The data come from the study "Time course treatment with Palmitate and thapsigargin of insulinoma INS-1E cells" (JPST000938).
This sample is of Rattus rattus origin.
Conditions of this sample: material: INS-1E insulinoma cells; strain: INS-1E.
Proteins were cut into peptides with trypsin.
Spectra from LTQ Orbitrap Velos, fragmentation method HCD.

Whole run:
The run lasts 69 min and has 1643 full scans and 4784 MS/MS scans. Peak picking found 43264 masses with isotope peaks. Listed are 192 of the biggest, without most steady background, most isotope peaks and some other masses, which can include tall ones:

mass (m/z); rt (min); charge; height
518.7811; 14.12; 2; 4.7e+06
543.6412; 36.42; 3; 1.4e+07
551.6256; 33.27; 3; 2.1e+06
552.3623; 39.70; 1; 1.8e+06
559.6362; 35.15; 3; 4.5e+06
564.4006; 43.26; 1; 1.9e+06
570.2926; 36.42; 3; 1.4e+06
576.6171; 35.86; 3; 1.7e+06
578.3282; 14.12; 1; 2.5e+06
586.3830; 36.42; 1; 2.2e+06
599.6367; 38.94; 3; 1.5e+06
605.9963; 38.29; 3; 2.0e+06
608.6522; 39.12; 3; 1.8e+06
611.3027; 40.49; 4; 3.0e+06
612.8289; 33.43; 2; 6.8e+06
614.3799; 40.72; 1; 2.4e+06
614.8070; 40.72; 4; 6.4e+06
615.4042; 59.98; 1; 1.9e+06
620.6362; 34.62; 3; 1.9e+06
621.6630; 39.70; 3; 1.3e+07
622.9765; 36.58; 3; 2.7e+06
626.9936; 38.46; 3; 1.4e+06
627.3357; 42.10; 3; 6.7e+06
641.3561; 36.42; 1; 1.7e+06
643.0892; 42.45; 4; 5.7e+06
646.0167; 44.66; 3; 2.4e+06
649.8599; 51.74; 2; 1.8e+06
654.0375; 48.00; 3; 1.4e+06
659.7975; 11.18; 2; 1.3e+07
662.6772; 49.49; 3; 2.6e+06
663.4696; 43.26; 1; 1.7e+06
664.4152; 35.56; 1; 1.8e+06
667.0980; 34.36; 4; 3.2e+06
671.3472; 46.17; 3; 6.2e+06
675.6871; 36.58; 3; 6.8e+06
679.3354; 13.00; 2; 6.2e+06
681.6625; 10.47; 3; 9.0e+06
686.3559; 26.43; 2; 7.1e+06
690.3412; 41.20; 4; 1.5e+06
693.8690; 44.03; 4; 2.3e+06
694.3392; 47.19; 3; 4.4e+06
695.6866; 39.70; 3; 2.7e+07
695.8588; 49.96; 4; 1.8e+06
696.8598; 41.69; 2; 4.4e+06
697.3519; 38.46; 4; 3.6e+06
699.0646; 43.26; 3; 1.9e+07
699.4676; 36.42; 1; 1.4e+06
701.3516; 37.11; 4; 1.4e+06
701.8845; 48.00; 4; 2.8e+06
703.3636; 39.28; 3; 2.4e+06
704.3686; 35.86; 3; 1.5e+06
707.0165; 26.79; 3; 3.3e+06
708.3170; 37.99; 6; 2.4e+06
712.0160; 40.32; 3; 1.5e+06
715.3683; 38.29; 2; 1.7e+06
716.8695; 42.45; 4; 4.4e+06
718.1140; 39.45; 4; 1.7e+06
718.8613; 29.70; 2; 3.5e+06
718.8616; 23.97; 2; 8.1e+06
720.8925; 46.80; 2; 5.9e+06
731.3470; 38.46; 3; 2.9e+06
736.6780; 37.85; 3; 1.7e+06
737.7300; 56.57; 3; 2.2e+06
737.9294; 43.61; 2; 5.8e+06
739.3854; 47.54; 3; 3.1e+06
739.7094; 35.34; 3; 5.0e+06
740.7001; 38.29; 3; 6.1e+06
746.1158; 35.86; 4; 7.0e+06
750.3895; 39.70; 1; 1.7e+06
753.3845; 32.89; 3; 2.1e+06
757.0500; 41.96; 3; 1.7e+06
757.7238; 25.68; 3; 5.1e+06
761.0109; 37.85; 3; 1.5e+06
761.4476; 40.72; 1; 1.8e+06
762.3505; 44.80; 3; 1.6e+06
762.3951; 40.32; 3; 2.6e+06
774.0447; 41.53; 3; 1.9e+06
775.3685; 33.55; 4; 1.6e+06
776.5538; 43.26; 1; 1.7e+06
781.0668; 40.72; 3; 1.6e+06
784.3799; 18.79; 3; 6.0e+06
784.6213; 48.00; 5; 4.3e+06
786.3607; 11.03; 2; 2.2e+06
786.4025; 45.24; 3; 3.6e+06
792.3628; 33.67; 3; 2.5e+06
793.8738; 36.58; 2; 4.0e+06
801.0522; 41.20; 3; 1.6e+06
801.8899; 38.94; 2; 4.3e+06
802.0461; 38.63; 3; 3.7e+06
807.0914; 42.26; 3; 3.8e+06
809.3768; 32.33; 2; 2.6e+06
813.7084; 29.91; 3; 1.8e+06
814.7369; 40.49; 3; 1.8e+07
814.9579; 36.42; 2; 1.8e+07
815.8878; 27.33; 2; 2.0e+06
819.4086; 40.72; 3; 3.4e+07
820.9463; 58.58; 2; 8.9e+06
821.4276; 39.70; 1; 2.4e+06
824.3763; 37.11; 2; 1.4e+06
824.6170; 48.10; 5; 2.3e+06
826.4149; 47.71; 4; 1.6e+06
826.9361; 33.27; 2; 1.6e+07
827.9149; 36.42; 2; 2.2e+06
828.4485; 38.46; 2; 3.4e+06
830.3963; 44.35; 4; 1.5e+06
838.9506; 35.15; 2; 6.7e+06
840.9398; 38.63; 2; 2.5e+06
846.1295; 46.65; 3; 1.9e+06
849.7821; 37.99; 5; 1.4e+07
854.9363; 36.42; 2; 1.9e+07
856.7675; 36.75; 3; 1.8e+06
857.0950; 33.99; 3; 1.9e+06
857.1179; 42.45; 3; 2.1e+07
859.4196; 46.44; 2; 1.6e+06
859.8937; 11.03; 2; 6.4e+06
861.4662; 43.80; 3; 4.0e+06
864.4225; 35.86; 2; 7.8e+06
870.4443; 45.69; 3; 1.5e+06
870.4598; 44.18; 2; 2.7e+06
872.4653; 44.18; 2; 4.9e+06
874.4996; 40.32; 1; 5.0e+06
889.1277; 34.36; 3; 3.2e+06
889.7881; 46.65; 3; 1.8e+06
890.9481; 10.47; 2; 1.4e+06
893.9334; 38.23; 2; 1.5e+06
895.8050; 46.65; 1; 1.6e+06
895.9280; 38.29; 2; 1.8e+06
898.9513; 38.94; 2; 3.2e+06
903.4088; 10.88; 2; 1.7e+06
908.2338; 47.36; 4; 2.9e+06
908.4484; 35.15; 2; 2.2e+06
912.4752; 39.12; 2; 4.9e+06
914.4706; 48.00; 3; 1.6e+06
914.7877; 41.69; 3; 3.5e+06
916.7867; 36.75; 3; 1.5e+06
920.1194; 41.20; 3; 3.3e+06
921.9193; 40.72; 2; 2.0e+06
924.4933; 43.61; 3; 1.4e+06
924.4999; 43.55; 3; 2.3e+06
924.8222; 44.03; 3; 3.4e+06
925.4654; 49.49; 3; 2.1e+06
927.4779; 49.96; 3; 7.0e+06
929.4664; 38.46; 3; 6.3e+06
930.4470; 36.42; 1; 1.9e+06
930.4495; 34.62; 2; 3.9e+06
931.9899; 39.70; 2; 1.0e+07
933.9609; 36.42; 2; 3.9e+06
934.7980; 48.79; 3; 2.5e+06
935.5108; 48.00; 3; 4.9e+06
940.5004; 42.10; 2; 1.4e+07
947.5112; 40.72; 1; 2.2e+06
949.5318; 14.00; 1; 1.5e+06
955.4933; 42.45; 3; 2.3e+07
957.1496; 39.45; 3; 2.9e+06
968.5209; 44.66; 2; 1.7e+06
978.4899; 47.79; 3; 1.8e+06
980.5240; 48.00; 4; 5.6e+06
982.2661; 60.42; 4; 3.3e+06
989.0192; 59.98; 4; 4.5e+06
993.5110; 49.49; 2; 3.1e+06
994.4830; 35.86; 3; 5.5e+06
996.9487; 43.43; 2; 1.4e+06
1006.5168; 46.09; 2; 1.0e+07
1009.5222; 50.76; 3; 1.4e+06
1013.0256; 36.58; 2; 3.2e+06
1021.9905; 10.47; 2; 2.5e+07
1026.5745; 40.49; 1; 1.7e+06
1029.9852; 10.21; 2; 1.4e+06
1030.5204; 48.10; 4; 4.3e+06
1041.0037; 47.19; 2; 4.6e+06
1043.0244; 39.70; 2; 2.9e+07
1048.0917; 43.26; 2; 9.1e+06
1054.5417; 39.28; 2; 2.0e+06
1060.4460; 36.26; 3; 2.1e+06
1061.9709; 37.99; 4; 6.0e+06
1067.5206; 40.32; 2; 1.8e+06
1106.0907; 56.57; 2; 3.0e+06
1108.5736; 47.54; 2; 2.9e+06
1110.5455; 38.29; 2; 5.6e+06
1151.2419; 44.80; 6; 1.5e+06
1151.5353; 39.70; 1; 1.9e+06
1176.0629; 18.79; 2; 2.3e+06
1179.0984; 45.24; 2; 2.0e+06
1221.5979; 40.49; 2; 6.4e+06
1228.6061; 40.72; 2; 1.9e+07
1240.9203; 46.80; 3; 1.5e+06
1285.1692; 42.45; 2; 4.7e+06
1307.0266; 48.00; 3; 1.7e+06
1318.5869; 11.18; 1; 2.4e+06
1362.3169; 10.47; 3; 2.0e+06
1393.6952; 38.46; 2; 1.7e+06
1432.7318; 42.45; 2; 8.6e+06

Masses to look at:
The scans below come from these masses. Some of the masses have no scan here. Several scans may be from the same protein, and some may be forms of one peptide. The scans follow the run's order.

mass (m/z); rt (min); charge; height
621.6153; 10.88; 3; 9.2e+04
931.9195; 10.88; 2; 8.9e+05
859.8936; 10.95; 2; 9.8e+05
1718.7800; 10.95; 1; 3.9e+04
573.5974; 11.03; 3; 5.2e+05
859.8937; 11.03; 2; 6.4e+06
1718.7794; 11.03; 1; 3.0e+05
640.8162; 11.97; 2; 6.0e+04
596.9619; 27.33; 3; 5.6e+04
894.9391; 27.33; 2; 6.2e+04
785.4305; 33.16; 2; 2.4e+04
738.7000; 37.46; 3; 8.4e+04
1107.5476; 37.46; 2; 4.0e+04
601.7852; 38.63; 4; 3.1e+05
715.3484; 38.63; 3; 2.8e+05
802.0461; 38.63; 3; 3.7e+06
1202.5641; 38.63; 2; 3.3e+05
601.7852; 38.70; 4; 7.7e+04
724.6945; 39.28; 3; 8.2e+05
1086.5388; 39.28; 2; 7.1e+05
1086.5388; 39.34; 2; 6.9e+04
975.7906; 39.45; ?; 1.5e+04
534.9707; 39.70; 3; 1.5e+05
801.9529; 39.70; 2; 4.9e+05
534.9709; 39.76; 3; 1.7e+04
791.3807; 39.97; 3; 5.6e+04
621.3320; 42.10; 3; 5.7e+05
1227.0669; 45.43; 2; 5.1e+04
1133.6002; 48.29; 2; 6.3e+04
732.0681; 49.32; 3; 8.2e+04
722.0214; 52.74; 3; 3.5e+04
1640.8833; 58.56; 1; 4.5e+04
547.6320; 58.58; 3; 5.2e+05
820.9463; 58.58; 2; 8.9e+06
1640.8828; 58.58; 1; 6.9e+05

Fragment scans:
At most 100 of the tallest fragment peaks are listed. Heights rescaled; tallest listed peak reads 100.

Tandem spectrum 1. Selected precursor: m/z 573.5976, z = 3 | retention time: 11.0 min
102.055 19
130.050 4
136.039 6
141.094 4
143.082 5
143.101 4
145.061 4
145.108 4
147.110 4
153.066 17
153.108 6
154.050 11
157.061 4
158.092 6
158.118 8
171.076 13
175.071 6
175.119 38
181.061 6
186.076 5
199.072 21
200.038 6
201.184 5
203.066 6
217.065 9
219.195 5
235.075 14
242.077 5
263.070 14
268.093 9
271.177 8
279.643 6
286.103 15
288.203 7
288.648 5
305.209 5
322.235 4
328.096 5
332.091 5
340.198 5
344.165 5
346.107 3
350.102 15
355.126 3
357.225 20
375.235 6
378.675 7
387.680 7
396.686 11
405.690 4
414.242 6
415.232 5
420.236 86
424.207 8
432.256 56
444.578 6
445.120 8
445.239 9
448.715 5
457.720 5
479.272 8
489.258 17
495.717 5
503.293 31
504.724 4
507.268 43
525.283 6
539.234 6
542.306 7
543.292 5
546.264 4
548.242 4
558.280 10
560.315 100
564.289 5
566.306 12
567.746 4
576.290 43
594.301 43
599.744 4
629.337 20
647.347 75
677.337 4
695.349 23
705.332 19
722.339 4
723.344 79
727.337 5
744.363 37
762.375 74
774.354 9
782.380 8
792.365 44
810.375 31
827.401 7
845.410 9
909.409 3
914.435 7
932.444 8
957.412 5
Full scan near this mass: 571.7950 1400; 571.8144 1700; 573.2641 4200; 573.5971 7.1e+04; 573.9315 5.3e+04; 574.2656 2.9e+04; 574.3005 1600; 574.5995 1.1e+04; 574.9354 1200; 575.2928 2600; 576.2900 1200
Proposed sequence: (+304.21)-DSSESM(+15.99)DSGAGSIR
Probability correct: 0.99
From: ATPase inhibitor, mitochondrial (Atp5if1, Q03344, Rattus norvegicus)
Peak annotations:
102.055  immonium E
145.061  SG internal
157.061  SS-H2O internal
158.092  y1-NH3
175.071  SS internal
175.119  y1
203.066  DS internal
217.065  SM(+15.99)-H2O internal
235.075  SM(+15.99) internal
263.070  M(+15.99)D internal
271.177  y2-NH3
288.203  y2
305.209  whole tag
332.091  SM(+15.99)D-H2O internal
350.102  SM(+15.99)D internal
357.225  y3-H2O
375.235  y3
414.242  y4-H2O
415.232  y4-NH3
420.236  b1
432.256  y4
479.272  a2
489.258  b2-H2O
503.293  y5
507.268  b2
542.306  y6-H2O
543.292  y6-NH3
560.315  y6
566.306  a3
576.290  b3-H2O
594.301  b3
629.337  y7-H2O
647.347  y7
695.349  a4
705.332  b4-H2O
723.344  b4
744.363  y8-H2O
762.375  y8
782.380  a5
792.365  b5-H2O
810.375  b5
845.410  y9-CH4SO
909.409  y9
932.444  y10-CH4SO
957.412  b6

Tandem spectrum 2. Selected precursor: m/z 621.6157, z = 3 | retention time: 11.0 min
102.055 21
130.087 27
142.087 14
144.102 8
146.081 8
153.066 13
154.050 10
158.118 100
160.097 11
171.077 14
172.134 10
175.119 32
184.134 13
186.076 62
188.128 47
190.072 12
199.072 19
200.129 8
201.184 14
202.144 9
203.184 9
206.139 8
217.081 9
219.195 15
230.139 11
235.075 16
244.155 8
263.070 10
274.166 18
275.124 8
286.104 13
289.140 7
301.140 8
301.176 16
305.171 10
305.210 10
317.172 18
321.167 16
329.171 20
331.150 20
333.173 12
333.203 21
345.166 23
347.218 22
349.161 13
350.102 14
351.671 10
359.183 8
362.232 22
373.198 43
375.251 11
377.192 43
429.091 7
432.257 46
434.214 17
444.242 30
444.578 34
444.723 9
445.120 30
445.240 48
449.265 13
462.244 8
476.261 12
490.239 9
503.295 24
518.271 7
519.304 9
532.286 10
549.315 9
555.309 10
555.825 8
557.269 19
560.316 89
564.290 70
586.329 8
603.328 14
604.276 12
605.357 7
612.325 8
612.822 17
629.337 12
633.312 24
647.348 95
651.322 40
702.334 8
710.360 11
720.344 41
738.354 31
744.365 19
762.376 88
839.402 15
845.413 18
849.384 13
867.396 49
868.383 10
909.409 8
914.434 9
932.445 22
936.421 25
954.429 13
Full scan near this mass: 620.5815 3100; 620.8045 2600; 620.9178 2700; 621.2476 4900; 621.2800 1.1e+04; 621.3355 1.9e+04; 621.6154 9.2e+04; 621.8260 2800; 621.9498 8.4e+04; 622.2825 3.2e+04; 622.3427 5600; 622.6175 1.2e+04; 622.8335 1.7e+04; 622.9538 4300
Against scan 1, this peptide measures about 144.05 Da heavier. Shared peaks include scan 1's y1, y4, y5, y6, y7, y8 and y9. Moved by the same mass: that scan's b1 to 564.290 (b3 here), b2 to 651.322 (b4 here), b3 to 738.354 (b5 here), b4 to 867.396 (b6 here), b5 to 954.429 (b7 here).
Proposed sequence: (+304.21)-GSDSSESM(+15.99)DSGAGSIR
Probability correct: 0.99
From: ATPase inhibitor, mitochondrial (Atp5if1, Q03344, Rattus norvegicus)
Peak annotations:
102.055  immonium E
175.119  y1
305.210  whole tag
350.102  SM(+15.99)D internal
362.232  b1
432.257  y4
449.265  b2
503.295  y5
560.316  y6
564.290  b3
629.337  y7-H2O
633.312  b4-H2O
647.348  y7
651.322  b4
710.360  a5
720.344  b5-H2O
738.354  b5
744.365  y8-H2O
762.376  y8
839.402  a6
845.413  y9-CH4SO
849.384  b6-H2O
867.396  b6
909.409  y9
932.445  y10-CH4SO
936.421  b7-H2O
954.429  b7

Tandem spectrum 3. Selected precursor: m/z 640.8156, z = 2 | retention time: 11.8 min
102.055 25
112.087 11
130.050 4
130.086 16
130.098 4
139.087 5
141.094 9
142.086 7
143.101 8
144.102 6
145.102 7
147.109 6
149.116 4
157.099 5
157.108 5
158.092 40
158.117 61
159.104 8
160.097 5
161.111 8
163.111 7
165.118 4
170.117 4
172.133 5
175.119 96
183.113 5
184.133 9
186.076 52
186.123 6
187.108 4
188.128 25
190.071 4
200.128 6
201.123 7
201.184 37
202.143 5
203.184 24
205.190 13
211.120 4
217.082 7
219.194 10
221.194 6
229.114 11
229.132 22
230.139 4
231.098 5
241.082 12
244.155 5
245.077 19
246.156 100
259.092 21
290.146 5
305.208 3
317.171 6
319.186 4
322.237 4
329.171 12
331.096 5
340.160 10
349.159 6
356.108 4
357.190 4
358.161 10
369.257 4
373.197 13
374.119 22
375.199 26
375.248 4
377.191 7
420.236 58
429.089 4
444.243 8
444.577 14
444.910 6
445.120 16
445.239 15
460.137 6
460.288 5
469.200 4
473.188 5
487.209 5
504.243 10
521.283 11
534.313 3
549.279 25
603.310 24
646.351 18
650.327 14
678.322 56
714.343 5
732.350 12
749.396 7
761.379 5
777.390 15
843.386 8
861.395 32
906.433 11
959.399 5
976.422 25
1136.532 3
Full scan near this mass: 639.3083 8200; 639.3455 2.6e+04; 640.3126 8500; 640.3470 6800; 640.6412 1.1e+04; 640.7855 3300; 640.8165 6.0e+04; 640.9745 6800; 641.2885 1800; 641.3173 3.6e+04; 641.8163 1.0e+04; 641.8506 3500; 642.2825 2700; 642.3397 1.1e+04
Proposed sequence: (+304.21)-DEEVEEAR
Probability correct: 0.99
From: Unconventional myosin-XVIIIa (Myo18a, D3ZFD0, Rattus norvegicus)
Peak annotations:
102.055  immonium E
112.087  immonium R-NH3
157.108  y1-H2O
158.092  y1-NH3
175.119  y1
201.123  EV-CO internal
229.114  EV internal
229.132  y2-NH3
230.139  y2-NH3 iso1
231.098  EE-CO internal
241.082  EE-H2O internal
246.156  y2
259.092  EE internal
305.208  whole tag
357.190  y3-H2O
358.161  EEV internal
375.199  y3
420.236  b1
487.209  y4-NH3
504.243  y4
521.283  a2
549.279  b2
603.310  y5
650.327  a3
678.322  b3
714.343  y6-H2O
732.350  y6
749.396  a4
777.390  b4
843.386  y7-H2O
861.395  y7
906.433  b5

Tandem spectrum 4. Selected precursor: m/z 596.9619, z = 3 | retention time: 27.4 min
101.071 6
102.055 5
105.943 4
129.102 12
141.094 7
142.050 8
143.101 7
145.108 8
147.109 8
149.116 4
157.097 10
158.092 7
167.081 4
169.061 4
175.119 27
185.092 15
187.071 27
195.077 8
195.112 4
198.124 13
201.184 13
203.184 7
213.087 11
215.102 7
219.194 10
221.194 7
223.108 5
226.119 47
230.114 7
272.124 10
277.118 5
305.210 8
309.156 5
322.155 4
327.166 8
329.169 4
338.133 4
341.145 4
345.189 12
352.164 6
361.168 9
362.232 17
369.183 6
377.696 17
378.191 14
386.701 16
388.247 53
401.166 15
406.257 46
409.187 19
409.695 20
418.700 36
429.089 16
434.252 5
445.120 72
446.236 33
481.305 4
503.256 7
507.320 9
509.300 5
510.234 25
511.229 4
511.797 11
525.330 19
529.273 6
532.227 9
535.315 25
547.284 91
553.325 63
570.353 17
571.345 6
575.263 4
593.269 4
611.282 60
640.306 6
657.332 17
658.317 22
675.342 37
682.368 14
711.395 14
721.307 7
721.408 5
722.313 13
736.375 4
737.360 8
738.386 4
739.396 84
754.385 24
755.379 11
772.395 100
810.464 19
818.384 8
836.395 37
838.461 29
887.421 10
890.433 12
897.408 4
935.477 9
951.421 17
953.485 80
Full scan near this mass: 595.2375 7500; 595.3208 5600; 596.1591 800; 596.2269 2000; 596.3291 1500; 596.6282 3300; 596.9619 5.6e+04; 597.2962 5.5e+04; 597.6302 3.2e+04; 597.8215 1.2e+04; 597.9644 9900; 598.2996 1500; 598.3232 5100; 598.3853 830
Proposed sequence: (+304.21)-TFEGVDPQTTSM(+15.99)R
Probability correct: 0.99
From: Rab GDP dissociation inhibitor alpha (Gdi1, P50398, Rattus norvegicus)
Peak annotations:
101.071  immonium Q
102.055  immonium E
158.092  y1-NH3
175.119  y1
272.124  GVD internal
305.210  whole tag
309.156  PQT-H2O internal
322.155  y2
327.166  PQT internal
341.145  DPQ internal
345.189  y3-CH4SO
361.168  y6-H2O++
369.183  GVDP internal
386.701  y7-CH4SO++
401.166  EGVD internal
406.257  b1
409.187  y3
409.695  y7-H2O++
418.700  y7++
446.236  y4-CH4SO
510.234  y4
511.229  y4 iso1
525.330  a2
535.315  b2-H2O
547.284  y5-CH4SO
553.325  b2
593.269  y5-H2O
611.282  y5
675.342  y6-CH4SO
682.368  b3
711.395  a4
722.313  y6-NH3
739.396  b4
772.395  y7-CH4SO
810.464  a5
818.384  y7-H2O
836.395  y7
838.461  b5
887.421  y8-CH4SO
935.477  b6-H2O
951.421  y8
953.485  b6

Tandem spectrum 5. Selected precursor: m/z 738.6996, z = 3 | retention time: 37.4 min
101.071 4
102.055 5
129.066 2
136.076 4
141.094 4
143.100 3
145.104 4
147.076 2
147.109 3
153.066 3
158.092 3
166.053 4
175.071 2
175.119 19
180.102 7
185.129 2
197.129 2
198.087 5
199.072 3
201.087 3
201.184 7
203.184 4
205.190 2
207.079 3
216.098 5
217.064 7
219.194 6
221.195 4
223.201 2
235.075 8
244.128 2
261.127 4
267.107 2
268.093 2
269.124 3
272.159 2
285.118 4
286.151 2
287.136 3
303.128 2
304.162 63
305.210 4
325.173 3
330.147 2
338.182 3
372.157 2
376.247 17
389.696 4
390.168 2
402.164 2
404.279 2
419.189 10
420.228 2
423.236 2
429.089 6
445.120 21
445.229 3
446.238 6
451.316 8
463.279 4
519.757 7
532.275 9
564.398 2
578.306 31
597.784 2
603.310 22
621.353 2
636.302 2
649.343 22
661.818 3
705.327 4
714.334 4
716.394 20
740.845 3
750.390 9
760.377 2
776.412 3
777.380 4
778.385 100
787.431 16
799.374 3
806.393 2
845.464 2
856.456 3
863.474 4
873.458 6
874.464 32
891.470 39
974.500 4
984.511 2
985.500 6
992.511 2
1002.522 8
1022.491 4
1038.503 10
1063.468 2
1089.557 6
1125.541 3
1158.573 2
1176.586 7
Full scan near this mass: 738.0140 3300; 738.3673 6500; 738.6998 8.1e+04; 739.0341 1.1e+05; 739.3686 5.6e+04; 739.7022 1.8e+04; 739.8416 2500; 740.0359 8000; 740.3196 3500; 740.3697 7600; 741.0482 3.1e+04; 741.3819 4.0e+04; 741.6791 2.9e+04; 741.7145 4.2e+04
Proposed sequence: (+304.21)-ASDAEIM(+15.99)SSQSALALDER
Probability correct: 0.99
From: Microtubule-associated protein 1B (Map1b, P15205, Rattus norvegicus)
Peak annotations:
101.071  immonium Q
102.055  immonium E
147.076  SS-CO internal
158.092  y1-NH3
175.071  SS internal
175.119  y1
185.129  AL internal
198.087  SQ-H2O internal
201.087  AE internal
207.079  M(+15.99)S-CO internal
216.098  SQ internal
217.064  M(+15.99)S-H2O internal
235.075  M(+15.99)S internal
261.127  IM(+15.99) internal
272.159  SAL internal
285.118  SSQ-H2O internal
286.151  y2-H2O
287.136  y2-NH3
303.128  SSQ internal
304.162  y2
305.210  whole tag
372.157  EIM(+15.99)-H2O internal
376.247  b1
390.168  EIM(+15.99) internal
402.164  y3-NH3
419.189  y3
463.279  b2
532.275  y4
578.306  b3
603.310  y5
621.353  a4
649.343  b4
716.394  y6
750.390  a5
760.377  b5-H2O
778.385  b5
787.431  y7
856.456  y8-H2O
863.474  a6
873.458  b6-H2O
874.464  y8
891.470  b6
974.500  b7-CH4SO
984.511  y9-H2O
985.500  y9-NH3
1002.522  y9
1038.503  b7
1089.557  y10
1125.541  b8
1158.573  y11-H2O
1176.586  y11

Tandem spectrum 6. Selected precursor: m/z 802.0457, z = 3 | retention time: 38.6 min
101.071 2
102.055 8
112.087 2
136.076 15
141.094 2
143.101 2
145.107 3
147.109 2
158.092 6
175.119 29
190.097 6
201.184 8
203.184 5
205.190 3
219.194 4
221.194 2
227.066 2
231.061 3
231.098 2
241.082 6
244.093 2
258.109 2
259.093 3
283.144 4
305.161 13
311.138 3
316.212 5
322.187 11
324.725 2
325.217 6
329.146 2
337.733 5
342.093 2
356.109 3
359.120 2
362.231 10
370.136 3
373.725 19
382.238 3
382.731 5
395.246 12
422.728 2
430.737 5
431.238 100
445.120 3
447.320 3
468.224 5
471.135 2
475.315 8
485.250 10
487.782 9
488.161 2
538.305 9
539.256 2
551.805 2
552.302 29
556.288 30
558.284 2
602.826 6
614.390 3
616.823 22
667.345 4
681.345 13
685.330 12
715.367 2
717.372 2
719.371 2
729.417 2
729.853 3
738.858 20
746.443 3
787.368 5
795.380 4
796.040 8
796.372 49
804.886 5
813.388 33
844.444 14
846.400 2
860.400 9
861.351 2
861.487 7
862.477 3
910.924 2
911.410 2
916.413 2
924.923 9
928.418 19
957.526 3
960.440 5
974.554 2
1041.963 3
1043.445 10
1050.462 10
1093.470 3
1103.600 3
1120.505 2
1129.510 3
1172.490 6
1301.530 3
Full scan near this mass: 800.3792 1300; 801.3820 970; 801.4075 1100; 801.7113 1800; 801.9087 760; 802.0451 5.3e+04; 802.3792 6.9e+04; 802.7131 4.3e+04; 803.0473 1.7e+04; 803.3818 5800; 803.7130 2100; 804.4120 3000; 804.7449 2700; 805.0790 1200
Proposed sequence: (+304.21)-GIRDDIEEEDDQEAYFR
Probability correct: 0.99
From: ATP-dependent RNA helicase DDX42 (Ddx42, A0A8I5ZLP6, Rattus norvegicus)
Peak annotations:
101.071  immonium Q
102.055  immonium E
112.087  immonium R-NH3
136.076  immonium Y
158.092  y1-NH3
175.119  y1
231.061  DD internal
231.098  EE-CO internal
241.082  EE-H2O internal
244.093  DQ internal
258.109  QE internal
259.093  EE internal
283.144  YF-CO internal
305.161  y2-NH3
311.138  YF internal
316.212  b3++
322.187  y2
329.146  QEA internal
359.120  DDQ internal
362.231  b1
373.725  b4++
422.728  b5-NH3++
431.238  b5++
447.320  a2
468.224  y3-NH3
475.315  b2
485.250  y3
487.782  b6++
488.161  EDDQ internal
539.256  y4-NH3
552.302  b7++
556.288  y4
614.390  b3-NH3
616.823  b8++
681.345  b9++
685.330  y5
729.417  b4-NH3
729.853  b10-H2O++
738.858  b10++
746.443  b4
787.368  b11-H2O++
795.380  y6-H2O
796.040  prec-H2O+++
796.372  b11++
813.388  y6
844.444  b5-NH3
860.400  b12++
916.413  b13-NH3++
924.923  b13++
928.418  y7
957.526  b6-NH3
960.440  b14++
974.554  b6
1041.963  b15++
1043.445  y8
1103.600  b7
1172.490  y9
1301.530  y10

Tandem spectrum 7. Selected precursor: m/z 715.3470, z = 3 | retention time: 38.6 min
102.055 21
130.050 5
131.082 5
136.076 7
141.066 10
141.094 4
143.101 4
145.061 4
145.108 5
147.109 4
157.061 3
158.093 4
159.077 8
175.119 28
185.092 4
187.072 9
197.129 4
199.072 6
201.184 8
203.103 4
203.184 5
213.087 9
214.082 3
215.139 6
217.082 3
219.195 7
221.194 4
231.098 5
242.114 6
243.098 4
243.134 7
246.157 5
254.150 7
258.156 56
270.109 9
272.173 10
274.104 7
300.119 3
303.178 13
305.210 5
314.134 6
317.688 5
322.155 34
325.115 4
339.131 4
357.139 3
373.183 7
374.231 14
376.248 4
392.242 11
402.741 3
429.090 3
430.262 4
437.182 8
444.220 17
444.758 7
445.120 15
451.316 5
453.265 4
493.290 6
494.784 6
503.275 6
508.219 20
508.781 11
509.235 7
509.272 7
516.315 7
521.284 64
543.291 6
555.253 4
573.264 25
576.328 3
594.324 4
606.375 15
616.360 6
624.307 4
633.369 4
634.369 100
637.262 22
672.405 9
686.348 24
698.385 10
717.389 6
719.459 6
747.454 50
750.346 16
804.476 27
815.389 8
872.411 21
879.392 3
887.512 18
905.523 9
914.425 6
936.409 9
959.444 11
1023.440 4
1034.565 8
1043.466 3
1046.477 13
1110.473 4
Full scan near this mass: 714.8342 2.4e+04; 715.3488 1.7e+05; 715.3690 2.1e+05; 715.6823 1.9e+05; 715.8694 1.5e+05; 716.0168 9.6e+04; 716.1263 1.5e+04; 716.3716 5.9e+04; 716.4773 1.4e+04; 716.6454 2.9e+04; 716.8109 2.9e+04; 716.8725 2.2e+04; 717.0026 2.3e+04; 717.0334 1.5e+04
Proposed sequence: (+304.21)-SELLGTESSGELEADM(+15.99)R
Probability correct: 0.99
From: Vesicle transport protein USE1 (Use1, A0A8I6A1D9, Rattus norvegicus)
Peak annotations:
102.055  immonium E
131.082  GT-CO internal
141.066  GT-H2O internal
145.061  SG internal
158.093  y1-NH3
159.077  GT internal
175.119  y1
187.072  GE internal
199.072  ES-H2O internal
203.103  TE-CO internal
213.087  TE-H2O internal
215.139  EL-CO internal
217.082  ES internal
231.098  TE internal
243.134  EL internal
258.156  y2-CH4SO
274.104  SGE internal
305.210  whole tag
322.155  y2
373.183  y3-CH4SO
392.242  b1
437.182  y3
444.220  y4-CH4SO
493.290  a2
503.275  b2-H2O
508.219  y4
521.284  b2
573.264  y5-CH4SO
606.375  a3
616.360  b3-H2O
634.369  b3
637.262  y5
686.348  y6-CH4SO
719.459  a4
747.454  b4
750.346  y6
804.476  b5
815.389  y7-CH4SO
872.411  y8-CH4SO
879.392  y7
887.512  b6-H2O
905.523  b6
936.409  y8
959.444  y9-CH4SO
1023.440  y9
1034.565  b7
1046.477  y10-CH4SO
1110.473  y10

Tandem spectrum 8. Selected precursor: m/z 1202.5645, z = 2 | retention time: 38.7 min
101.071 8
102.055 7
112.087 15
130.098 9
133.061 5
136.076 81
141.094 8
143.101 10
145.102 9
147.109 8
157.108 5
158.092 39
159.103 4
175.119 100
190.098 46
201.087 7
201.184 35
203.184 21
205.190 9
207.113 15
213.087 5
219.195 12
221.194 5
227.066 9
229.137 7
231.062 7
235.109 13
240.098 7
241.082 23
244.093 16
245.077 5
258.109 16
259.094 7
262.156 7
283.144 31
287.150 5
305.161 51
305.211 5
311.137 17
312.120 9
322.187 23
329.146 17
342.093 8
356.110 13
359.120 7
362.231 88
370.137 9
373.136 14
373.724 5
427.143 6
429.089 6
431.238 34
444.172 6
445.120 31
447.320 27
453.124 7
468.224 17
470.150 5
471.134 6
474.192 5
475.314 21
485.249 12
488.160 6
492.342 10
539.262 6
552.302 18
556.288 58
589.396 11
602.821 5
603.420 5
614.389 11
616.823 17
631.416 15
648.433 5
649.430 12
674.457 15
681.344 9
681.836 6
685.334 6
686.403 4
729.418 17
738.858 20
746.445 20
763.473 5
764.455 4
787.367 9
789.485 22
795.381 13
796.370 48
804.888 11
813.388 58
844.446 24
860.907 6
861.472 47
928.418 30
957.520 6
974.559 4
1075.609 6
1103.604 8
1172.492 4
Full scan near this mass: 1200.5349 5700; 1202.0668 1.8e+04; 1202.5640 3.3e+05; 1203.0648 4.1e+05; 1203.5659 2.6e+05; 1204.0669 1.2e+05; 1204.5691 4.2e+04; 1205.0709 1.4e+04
The same neutral mass as scan 6, in a different charge state and at about the same time. Shared peaks include that scan's y1, y2, y3, y4, y5, y6, y7 and y9.
Proposed sequence: (+304.21)-GIRDDIEEEDDQEAYFR
Probability correct: 0.99
From: ATP-dependent RNA helicase DDX42 (Ddx42, A0A8I5ZLP6, Rattus norvegicus)
Peak annotations:
101.071  immonium Q
102.055  immonium E
112.087  immonium R-NH3
136.076  immonium Y
157.108  y1-H2O
158.092  y1-NH3
175.119  y1
201.087  EA internal
207.113  AY-CO internal
227.066  ED-H2O internal
231.062  DD internal
235.109  AY internal
240.098  QE-H2O internal
241.082  EE-H2O internal
244.093  DQ internal
245.077  ED internal
258.109  QE internal
259.094  EE internal
283.144  YF-CO internal
305.161  y2-NH3
305.211  whole tag
311.137  YF internal
322.187  y2
329.146  QEA internal
359.120  DDQ internal
362.231  b1
373.136  DQE internal
444.172  DQEA internal
447.320  a2
468.224  y3-NH3
475.314  b2
485.249  y3
488.160  EDDQ internal
539.262  y4-NH3
556.288  y4
603.420  a3
614.389  b3-NH3
616.823  b8++
631.416  b3
681.344  b9++
681.836  b9++ iso1
685.334  y5
729.418  b4-NH3
738.858  b10++
746.445  b4
787.367  b11-H2O++
795.381  y6-H2O
796.370  b11++
813.388  y6
844.446  b5-NH3
861.472  b5
928.418  y7
957.520  b6-NH3
974.559  b6
1075.609  a7
1103.604  b7
1172.492  y9

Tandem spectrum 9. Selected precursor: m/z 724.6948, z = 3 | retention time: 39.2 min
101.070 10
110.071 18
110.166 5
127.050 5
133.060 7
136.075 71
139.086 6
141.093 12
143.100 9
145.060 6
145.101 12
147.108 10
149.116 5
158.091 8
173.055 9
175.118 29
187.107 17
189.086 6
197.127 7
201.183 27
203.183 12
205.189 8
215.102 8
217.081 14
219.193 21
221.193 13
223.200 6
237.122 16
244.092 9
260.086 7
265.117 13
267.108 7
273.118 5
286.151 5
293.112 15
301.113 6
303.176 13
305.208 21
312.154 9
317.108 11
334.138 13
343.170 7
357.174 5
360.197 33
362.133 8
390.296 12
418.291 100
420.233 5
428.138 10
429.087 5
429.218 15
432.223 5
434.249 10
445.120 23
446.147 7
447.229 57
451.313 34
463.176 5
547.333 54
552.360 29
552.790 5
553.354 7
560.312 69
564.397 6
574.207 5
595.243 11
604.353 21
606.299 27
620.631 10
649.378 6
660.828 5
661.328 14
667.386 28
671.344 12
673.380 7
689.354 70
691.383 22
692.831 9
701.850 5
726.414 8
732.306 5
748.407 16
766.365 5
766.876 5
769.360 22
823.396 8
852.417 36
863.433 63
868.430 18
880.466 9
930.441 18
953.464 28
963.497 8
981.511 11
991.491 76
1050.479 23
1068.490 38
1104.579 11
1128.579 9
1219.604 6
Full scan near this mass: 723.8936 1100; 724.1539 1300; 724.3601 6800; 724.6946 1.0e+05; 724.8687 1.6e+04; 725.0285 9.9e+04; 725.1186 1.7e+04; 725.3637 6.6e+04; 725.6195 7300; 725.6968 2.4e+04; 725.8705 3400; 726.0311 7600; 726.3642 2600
Proposed sequence: (+304.21)-IEGSGDQIDTYELSGGAR
Probability correct: 0.99
From: Dynamin-1 (Dnm1, P21575, Rattus norvegicus)
Peak annotations:
101.070  immonium Q
127.050  GS-H2O internal
136.075  immonium Y
145.060  GS internal
158.091  y1-NH3
173.055  GD internal
175.118  y1
189.086  DT-CO internal
217.081  DT internal
237.122  TY-CO internal
244.092  DQ internal
260.086  SGD internal
265.117  TY internal
273.118  SGGA internal
286.151  y3-NH3
293.112  YE internal
301.113  GDQ internal
303.176  y3
305.208  whole tag
317.108  GSGD internal
343.170  y4-NH3
357.174  DQI internal
360.197  y4
390.296  a1
418.291  b1
429.218  y5-H2O
447.229  y5
547.333  b2
560.312  y6
604.353  b3
671.344  y7-H2O
673.380  b4-H2O
689.354  y7
691.383  b4
748.407  b5
852.417  y8
863.433  b6
953.464  y9
963.497  a7
991.491  b7
1050.479  y10-H2O
1068.490  y10
1104.579  b8
1219.604  b9

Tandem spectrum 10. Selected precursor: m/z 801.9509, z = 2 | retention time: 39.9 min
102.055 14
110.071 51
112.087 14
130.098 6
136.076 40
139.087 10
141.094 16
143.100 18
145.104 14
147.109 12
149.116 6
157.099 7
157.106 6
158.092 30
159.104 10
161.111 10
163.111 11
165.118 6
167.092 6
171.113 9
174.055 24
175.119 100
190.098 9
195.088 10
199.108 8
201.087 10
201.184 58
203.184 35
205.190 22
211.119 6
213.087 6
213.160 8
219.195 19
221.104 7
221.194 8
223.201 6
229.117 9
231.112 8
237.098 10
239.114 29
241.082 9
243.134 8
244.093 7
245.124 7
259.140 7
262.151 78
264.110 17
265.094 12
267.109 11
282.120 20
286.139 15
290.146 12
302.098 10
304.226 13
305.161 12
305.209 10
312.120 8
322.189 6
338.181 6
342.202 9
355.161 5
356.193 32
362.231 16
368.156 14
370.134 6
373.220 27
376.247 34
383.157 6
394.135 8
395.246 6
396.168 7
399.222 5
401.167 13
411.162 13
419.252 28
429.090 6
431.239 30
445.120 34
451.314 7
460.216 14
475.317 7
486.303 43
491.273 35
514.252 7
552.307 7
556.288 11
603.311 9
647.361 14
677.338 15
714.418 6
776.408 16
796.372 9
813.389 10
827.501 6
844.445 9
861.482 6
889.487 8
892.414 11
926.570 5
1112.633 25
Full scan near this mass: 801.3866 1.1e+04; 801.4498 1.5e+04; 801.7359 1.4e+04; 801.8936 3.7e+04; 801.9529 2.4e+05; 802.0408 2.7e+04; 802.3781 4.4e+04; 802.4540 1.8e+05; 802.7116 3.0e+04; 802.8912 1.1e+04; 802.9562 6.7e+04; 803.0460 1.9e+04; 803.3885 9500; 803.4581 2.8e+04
Proposed sequence: (+304.21)-AN(+0.98)GEVIVEIPTR
Probability correct: 0.99
From: Neuroendocrine convertase 1 (Pcsk1, P28840, Rattus norvegicus)
Peak annotations:
102.055  immonium E
112.087  immonium R-NH3
157.106  y1-H2O
158.092  y1-NH3
175.119  y1
259.140  y2-NH3
286.139  GEV internal
302.098  N(+0.98)GE internal
305.209  whole tag
342.202  EVI internal
356.193  y3-NH3
373.220  y3
376.247  b1
399.222  GEVI internal
401.167  N(+0.98)GEV internal
486.303  y4
491.273  b2
677.338  b4
714.418  y6
776.408  b5
827.501  y7
889.487  b6
926.570  y8
1112.633  y10

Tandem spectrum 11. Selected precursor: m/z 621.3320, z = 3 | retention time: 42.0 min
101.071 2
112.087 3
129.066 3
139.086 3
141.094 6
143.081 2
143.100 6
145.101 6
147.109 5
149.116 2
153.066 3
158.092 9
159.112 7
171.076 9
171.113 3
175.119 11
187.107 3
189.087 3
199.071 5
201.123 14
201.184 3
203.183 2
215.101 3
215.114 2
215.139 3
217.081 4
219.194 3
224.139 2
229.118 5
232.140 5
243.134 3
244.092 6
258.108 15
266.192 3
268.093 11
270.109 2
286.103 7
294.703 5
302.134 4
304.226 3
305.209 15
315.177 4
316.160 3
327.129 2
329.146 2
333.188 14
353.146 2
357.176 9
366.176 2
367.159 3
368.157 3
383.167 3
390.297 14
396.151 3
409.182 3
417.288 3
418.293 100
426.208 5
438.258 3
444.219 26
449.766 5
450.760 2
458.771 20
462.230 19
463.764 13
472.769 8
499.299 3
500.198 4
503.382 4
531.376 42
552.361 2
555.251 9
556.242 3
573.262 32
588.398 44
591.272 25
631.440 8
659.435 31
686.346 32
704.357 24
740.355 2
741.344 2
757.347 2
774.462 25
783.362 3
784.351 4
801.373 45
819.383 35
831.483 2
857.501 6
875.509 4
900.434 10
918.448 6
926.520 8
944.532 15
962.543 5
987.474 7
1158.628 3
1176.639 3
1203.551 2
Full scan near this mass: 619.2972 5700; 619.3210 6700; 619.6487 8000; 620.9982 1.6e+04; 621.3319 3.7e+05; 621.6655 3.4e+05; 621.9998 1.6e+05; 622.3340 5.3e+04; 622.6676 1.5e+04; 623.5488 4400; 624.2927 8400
Proposed sequence: no confident match

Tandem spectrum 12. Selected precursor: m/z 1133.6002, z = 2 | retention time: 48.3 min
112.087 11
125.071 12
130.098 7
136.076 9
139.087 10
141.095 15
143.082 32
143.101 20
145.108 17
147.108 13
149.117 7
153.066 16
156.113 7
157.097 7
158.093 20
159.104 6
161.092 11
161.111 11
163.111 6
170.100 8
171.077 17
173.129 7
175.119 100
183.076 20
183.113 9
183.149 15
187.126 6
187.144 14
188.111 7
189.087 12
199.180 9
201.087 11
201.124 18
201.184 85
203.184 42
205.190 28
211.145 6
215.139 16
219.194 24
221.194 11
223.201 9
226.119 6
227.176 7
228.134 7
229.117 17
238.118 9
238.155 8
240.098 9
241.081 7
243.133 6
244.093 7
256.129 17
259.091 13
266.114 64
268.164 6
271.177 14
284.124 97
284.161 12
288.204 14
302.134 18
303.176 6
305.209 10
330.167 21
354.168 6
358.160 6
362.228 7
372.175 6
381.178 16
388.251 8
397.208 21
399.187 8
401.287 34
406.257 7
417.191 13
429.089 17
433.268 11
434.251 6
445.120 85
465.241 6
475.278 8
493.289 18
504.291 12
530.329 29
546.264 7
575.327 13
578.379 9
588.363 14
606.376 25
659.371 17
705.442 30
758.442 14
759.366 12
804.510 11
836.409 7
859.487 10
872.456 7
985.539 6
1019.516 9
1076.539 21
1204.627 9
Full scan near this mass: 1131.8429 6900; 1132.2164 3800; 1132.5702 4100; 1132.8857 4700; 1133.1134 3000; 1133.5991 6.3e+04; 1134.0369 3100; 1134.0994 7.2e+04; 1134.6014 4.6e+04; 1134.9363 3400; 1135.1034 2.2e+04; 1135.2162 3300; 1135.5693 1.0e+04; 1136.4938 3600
Proposed sequence: (+42.01)-ASTLDLDK(+304.21)GC(+57.02)TVEELLR
Probability correct: 0.99
From: RAS guanyl-releasing protein 2 (Rasgrp2, P0C643, Rattus norvegicus)
Peak annotations:
112.087  immonium R-NH3
158.093  y1-NH3
175.119  y1
183.076  b2-H2O
201.087  b2
271.177  y2-NH3
284.124  b3-H2O
288.204  y2
302.134  b3
305.209  whole tag
330.167  TLD internal
354.168  EEL-H2O internal
358.160  VEE internal
372.175  EEL internal
397.208  b4-H2O
401.287  y3
417.191  STLD internal
530.329  y4
659.371  y5
758.442  y6
859.487  y7
1019.516  y8
1076.539  y9

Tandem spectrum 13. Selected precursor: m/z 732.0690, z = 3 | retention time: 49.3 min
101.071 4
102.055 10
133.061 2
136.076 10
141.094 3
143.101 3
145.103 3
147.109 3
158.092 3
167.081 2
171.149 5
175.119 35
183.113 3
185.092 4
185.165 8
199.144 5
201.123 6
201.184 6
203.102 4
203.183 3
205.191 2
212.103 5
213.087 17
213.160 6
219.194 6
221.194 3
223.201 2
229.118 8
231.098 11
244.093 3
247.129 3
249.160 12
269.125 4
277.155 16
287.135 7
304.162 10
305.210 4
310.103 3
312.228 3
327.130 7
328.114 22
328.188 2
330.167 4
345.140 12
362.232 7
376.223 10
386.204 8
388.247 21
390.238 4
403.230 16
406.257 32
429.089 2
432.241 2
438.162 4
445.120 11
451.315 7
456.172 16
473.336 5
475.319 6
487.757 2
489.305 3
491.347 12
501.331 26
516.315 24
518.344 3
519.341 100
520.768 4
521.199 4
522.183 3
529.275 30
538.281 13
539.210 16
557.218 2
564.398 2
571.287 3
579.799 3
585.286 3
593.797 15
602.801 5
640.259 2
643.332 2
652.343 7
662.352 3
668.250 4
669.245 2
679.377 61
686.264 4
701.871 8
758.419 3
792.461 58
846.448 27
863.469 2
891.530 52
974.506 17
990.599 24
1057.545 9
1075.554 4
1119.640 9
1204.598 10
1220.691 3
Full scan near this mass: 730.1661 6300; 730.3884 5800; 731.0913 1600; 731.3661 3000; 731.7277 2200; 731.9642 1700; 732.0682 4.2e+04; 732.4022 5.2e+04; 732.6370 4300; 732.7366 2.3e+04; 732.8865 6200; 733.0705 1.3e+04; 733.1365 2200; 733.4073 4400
Proposed sequence: (+304.21)-TLPDDQTEVVIYIVER
Probability correct: 0.99
From: Nuclear pore complex protein Nup54 (Nup54, P70582, Rattus norvegicus)
Peak annotations:
101.071  immonium Q
102.055  immonium E
136.076  immonium Y
158.092  y1-NH3
171.149  VV-CO internal
175.119  y1
185.092  PD-CO internal
185.165  VI-CO internal
199.144  VV internal
201.123  EV-CO internal
203.102  TE-CO internal
213.087  PD internal
213.160  VI internal
229.118  EV internal
231.098  TE internal
244.093  DQ internal
249.160  IY-CO internal
277.155  IY internal
287.135  y2-NH3
304.162  y2
305.210  whole tag
312.228  VVI internal
327.130  DQT-H2O internal
328.114  PDD internal
328.188  EVV internal
330.167  TEV internal
345.140  DQT internal
376.223  VIY internal
386.204  y3-NH3
390.238  IYI internal
403.230  y3
406.257  b1
456.172  PDDQ internal
489.305  VIYI internal
491.347  a2
501.331  b2-H2O
516.315  y4
519.341  b2
557.218  PDDQT internal
662.352  y5-NH3
679.377  y5
686.264  PDDQTE internal
792.461  y6
846.448  b5
891.530  y7
974.506  b6
990.599  y8
1057.545  b7-H2O
1075.554  b7
1119.640  y9
1204.598  b8
1220.691  y10

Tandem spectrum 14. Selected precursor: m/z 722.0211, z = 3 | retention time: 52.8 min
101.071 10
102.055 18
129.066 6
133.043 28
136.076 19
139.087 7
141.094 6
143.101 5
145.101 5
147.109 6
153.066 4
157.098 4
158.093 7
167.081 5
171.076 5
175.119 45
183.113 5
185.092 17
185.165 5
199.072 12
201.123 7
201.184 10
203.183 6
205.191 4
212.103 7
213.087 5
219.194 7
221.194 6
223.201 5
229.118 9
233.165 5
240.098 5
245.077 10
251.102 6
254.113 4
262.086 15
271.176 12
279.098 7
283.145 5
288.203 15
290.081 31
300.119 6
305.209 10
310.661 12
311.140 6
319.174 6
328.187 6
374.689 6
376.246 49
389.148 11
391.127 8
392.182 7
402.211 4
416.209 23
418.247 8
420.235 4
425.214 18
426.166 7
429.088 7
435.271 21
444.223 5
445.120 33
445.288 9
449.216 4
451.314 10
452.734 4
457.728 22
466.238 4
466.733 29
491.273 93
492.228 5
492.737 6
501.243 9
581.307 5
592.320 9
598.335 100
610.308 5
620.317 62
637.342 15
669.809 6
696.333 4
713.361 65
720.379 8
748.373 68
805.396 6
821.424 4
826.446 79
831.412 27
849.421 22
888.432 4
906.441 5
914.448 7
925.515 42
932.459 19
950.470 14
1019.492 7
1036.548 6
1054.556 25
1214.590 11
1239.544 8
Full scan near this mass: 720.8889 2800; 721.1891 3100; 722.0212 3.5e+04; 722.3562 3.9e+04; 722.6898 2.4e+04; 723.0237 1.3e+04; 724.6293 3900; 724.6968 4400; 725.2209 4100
Proposed sequence: (+304.21)-ADEQTTC(+57.02)EVLDYFLR
Probability correct: 0.99
From: Integrator complex subunit 1 (Ints1, F1M8D7, Rattus norvegicus)
Peak annotations:
101.071  immonium Q
102.055  immonium E
133.043  immonium C(cam)
136.076  immonium Y
158.093  y1-NH3
175.119  y1
201.123  EV-CO internal
229.118  EV internal
245.077  DE internal
251.102  DY-CO internal
262.086  TC(+57.02) internal
271.176  y2-NH3
279.098  DY internal
283.145  YF-CO internal
288.203  y2
290.081  C(+57.02)E internal
305.209  whole tag
311.140  YF internal
328.187  VLD internal
376.246  b1
389.148  C(+57.02)EV internal
391.127  TC(+57.02)E internal
392.182  LDY internal
418.247  y3-NH3
426.166  DYF internal
435.271  y3
491.273  b2
581.307  y4-NH3
592.320  a3
598.335  y4
620.317  b3
696.333  y5-NH3
713.361  y5
720.379  a4
748.373  b4
821.424  a5
826.446  y6
831.412  b5-H2O
849.421  b5
925.515  y7
932.459  b6-H2O
950.470  b6
1036.548  y8-H2O
1054.556  y8
1214.590  y9
1239.544  b8

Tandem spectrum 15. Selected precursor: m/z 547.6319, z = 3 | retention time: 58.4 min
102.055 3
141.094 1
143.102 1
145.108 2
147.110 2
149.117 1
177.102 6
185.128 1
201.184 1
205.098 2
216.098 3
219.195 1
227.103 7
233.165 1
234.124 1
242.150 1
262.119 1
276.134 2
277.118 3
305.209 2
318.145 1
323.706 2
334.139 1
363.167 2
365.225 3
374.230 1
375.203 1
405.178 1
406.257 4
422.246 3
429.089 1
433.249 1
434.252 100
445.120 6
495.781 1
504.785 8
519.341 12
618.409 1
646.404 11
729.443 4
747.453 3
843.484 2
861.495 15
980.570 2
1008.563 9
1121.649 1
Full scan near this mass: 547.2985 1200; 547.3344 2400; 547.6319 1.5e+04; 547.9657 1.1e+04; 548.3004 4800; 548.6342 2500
Proposed sequence: (+304.21)-EIVTNFLAGFEP
Probability correct: 0.99
From: ATP synthase F(1) complex subunit alpha, mitochondrial (Atp5f1a, P15999, Rattus norvegicus)
Peak annotations:
102.055  immonium E
177.102  GF-CO internal
185.128  LA internal
205.098  GF internal
216.098  TN internal
227.103  y2-H2O
234.124  NF-CO internal
242.150  LAG internal
262.119  NF internal
276.134  AGF internal
277.118  FE internal
305.209  whole tag
334.139  GFE internal
363.167  TNF internal
375.203  NFL internal
405.178  AGFE internal
406.257  a1
434.252  b1
519.341  a2
618.409  a3
646.404  b3
729.443  b4-H2O
747.453  b4
843.484  b5-H2O
861.495  b5
980.570  a6
1008.563  b6
1121.649  b7

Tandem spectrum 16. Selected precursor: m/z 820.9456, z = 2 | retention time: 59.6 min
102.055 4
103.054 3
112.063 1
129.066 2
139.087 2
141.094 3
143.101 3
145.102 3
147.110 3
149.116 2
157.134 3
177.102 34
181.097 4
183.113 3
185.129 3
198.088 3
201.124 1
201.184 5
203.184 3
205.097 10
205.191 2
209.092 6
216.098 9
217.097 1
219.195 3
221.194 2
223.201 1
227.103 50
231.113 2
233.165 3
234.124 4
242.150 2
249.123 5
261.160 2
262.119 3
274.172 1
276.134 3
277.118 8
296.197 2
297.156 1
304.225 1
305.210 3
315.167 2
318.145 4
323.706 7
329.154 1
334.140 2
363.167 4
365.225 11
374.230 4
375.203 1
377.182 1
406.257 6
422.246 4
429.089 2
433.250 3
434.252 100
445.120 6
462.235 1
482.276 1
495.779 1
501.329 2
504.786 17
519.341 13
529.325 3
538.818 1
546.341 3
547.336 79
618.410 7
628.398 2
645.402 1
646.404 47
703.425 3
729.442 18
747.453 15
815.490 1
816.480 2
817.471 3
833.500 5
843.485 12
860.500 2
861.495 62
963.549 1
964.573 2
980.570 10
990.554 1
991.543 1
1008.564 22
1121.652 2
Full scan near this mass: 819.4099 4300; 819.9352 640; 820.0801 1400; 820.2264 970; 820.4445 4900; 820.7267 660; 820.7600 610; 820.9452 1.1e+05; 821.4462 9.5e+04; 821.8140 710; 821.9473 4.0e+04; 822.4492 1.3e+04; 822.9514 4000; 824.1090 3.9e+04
The same neutral mass as scan 15, at another charge. The peaks in common include that scan's b1, b3, b4, b5, b6 and b7.
Proposed sequence: (+304.21)-EIVTNFLAGFEP
Probability correct: 0.99
From: ATP synthase F(1) complex subunit alpha, mitochondrial (Atp5f1a, P15999, Rattus norvegicus)
Peak annotations:
102.055  immonium E
129.066  AG internal
157.134  LA-CO internal
177.102  GF-CO internal
183.113  VT-H2O internal
185.129  LA internal
198.088  TN-H2O internal
201.124  VT internal
205.097  GF internal
216.098  TN internal
217.097  TN internal iso1
227.103  y2-H2O
233.165  FL-CO internal
234.124  NF-CO internal
242.150  LAG internal
249.123  FE-CO internal
261.160  FL internal
262.119  NF internal
276.134  AGF internal
277.118  FE internal
297.156  VTN-H2O internal
305.210  whole tag
315.167  VTN internal
334.140  GFE internal
363.167  TNF internal
375.203  NFL internal
406.257  a1
434.252  b1
462.235  VTNF internal
519.341  a2
529.325  b2-H2O
547.336  b2
618.410  a3
628.398  b3-H2O
646.404  b3
729.442  b4-H2O
747.453  b4
833.500  a5
843.485  b5-H2O
861.495  b5
980.570  a6
990.554  b6-H2O
991.543  b6-NH3
1008.564  b6
1121.652  b7

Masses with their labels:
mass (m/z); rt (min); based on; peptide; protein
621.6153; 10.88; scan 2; (+304.21)-GSDSSESM(+15.99)DSGAGSIR; Atp5if1
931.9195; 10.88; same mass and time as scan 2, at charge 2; (+304.21)-GSDSSESM(+15.99)DSGAGSIR; Atp5if1
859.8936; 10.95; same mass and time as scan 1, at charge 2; (+304.21)-DSSESM(+15.99)DSGAGSIR; Atp5if1
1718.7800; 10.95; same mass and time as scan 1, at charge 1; (+304.21)-DSSESM(+15.99)DSGAGSIR; Atp5if1
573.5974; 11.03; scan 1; (+304.21)-DSSESM(+15.99)DSGAGSIR; Atp5if1
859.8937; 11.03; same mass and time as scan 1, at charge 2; (+304.21)-DSSESM(+15.99)DSGAGSIR; Atp5if1
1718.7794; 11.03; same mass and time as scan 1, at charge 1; (+304.21)-DSSESM(+15.99)DSGAGSIR; Atp5if1
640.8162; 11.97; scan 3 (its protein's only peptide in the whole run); (+304.21)-DEEVEEAR; Myo18a (rests on one peptide)
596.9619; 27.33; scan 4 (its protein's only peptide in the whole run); (+304.21)-TFEGVDPQTTSM(+15.99)R; Gdi1 (rests on one peptide)
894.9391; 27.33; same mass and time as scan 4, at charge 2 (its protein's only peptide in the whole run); (+304.21)-TFEGVDPQTTSM(+15.99)R; Gdi1 (rests on one peptide)
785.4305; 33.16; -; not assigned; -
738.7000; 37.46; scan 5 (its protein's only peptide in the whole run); (+304.21)-ASDAEIM(+15.99)SSQSALALDER; Map1b (rests on one peptide)
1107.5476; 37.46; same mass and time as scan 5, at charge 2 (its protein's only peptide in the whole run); (+304.21)-ASDAEIM(+15.99)SSQSALALDER; Map1b (rests on one peptide)
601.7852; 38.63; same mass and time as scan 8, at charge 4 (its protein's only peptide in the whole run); (+304.21)-GIRDDIEEEDDQEAYFR; Ddx42 (rests on one peptide)
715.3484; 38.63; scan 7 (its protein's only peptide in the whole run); (+304.21)-SELLGTESSGELEADM(+15.99)R; Use1 (rests on one peptide)
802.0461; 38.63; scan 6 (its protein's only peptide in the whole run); (+304.21)-GIRDDIEEEDDQEAYFR; Ddx42 (rests on one peptide)
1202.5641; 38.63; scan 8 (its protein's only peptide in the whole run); (+304.21)-GIRDDIEEEDDQEAYFR; Ddx42 (rests on one peptide)
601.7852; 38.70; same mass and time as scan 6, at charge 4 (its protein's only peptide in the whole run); (+304.21)-GIRDDIEEEDDQEAYFR; Ddx42 (rests on one peptide)
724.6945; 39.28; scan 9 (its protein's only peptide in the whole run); (+304.21)-IEGSGDQIDTYELSGGAR; Dnm1 (rests on one peptide)
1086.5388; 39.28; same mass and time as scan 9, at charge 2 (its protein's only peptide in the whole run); (+304.21)-IEGSGDQIDTYELSGGAR; Dnm1 (rests on one peptide)
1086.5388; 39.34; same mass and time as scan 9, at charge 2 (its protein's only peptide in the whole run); (+304.21)-IEGSGDQIDTYELSGGAR; Dnm1 (rests on one peptide)
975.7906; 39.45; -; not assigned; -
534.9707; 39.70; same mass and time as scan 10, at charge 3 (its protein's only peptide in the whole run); (+304.21)-AN(+0.98)GEVIVEIPTR; Pcsk1 (rests on one peptide)
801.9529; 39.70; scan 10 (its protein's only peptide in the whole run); (+304.21)-AN(+0.98)GEVIVEIPTR; Pcsk1 (rests on one peptide)
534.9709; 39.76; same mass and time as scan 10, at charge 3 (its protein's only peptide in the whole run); (+304.21)-AN(+0.98)GEVIVEIPTR; Pcsk1 (rests on one peptide)
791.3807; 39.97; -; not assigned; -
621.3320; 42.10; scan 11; not assigned; -
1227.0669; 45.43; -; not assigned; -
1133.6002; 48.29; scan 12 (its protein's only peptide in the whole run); (+42.01)-ASTLDLDK(+304.21)GC(+57.02)TVEELLR; Rasgrp2 (rests on one peptide)
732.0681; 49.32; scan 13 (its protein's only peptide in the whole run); (+304.21)-TLPDDQTEVVIYIVER; Nup54 (rests on one peptide)
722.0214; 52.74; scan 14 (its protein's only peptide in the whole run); (+304.21)-ADEQTTC(+57.02)EVLDYFLR; Ints1 (rests on one peptide)
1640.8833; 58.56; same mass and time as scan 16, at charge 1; (+304.21)-EIVTNFLAGFEP; Atp5f1a
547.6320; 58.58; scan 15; (+304.21)-EIVTNFLAGFEP; Atp5f1a
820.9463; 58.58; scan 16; (+304.21)-EIVTNFLAGFEP; Atp5f1a
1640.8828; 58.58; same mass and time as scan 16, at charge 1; (+304.21)-EIVTNFLAGFEP; Atp5f1a

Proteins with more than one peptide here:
- Scans 1 and 2: 2 peptides of ATPase inhibitor, mitochondrial (Atp5if1, Q03344, Rattus norvegicus). These scans cover residues 26-41 of its 107 residues.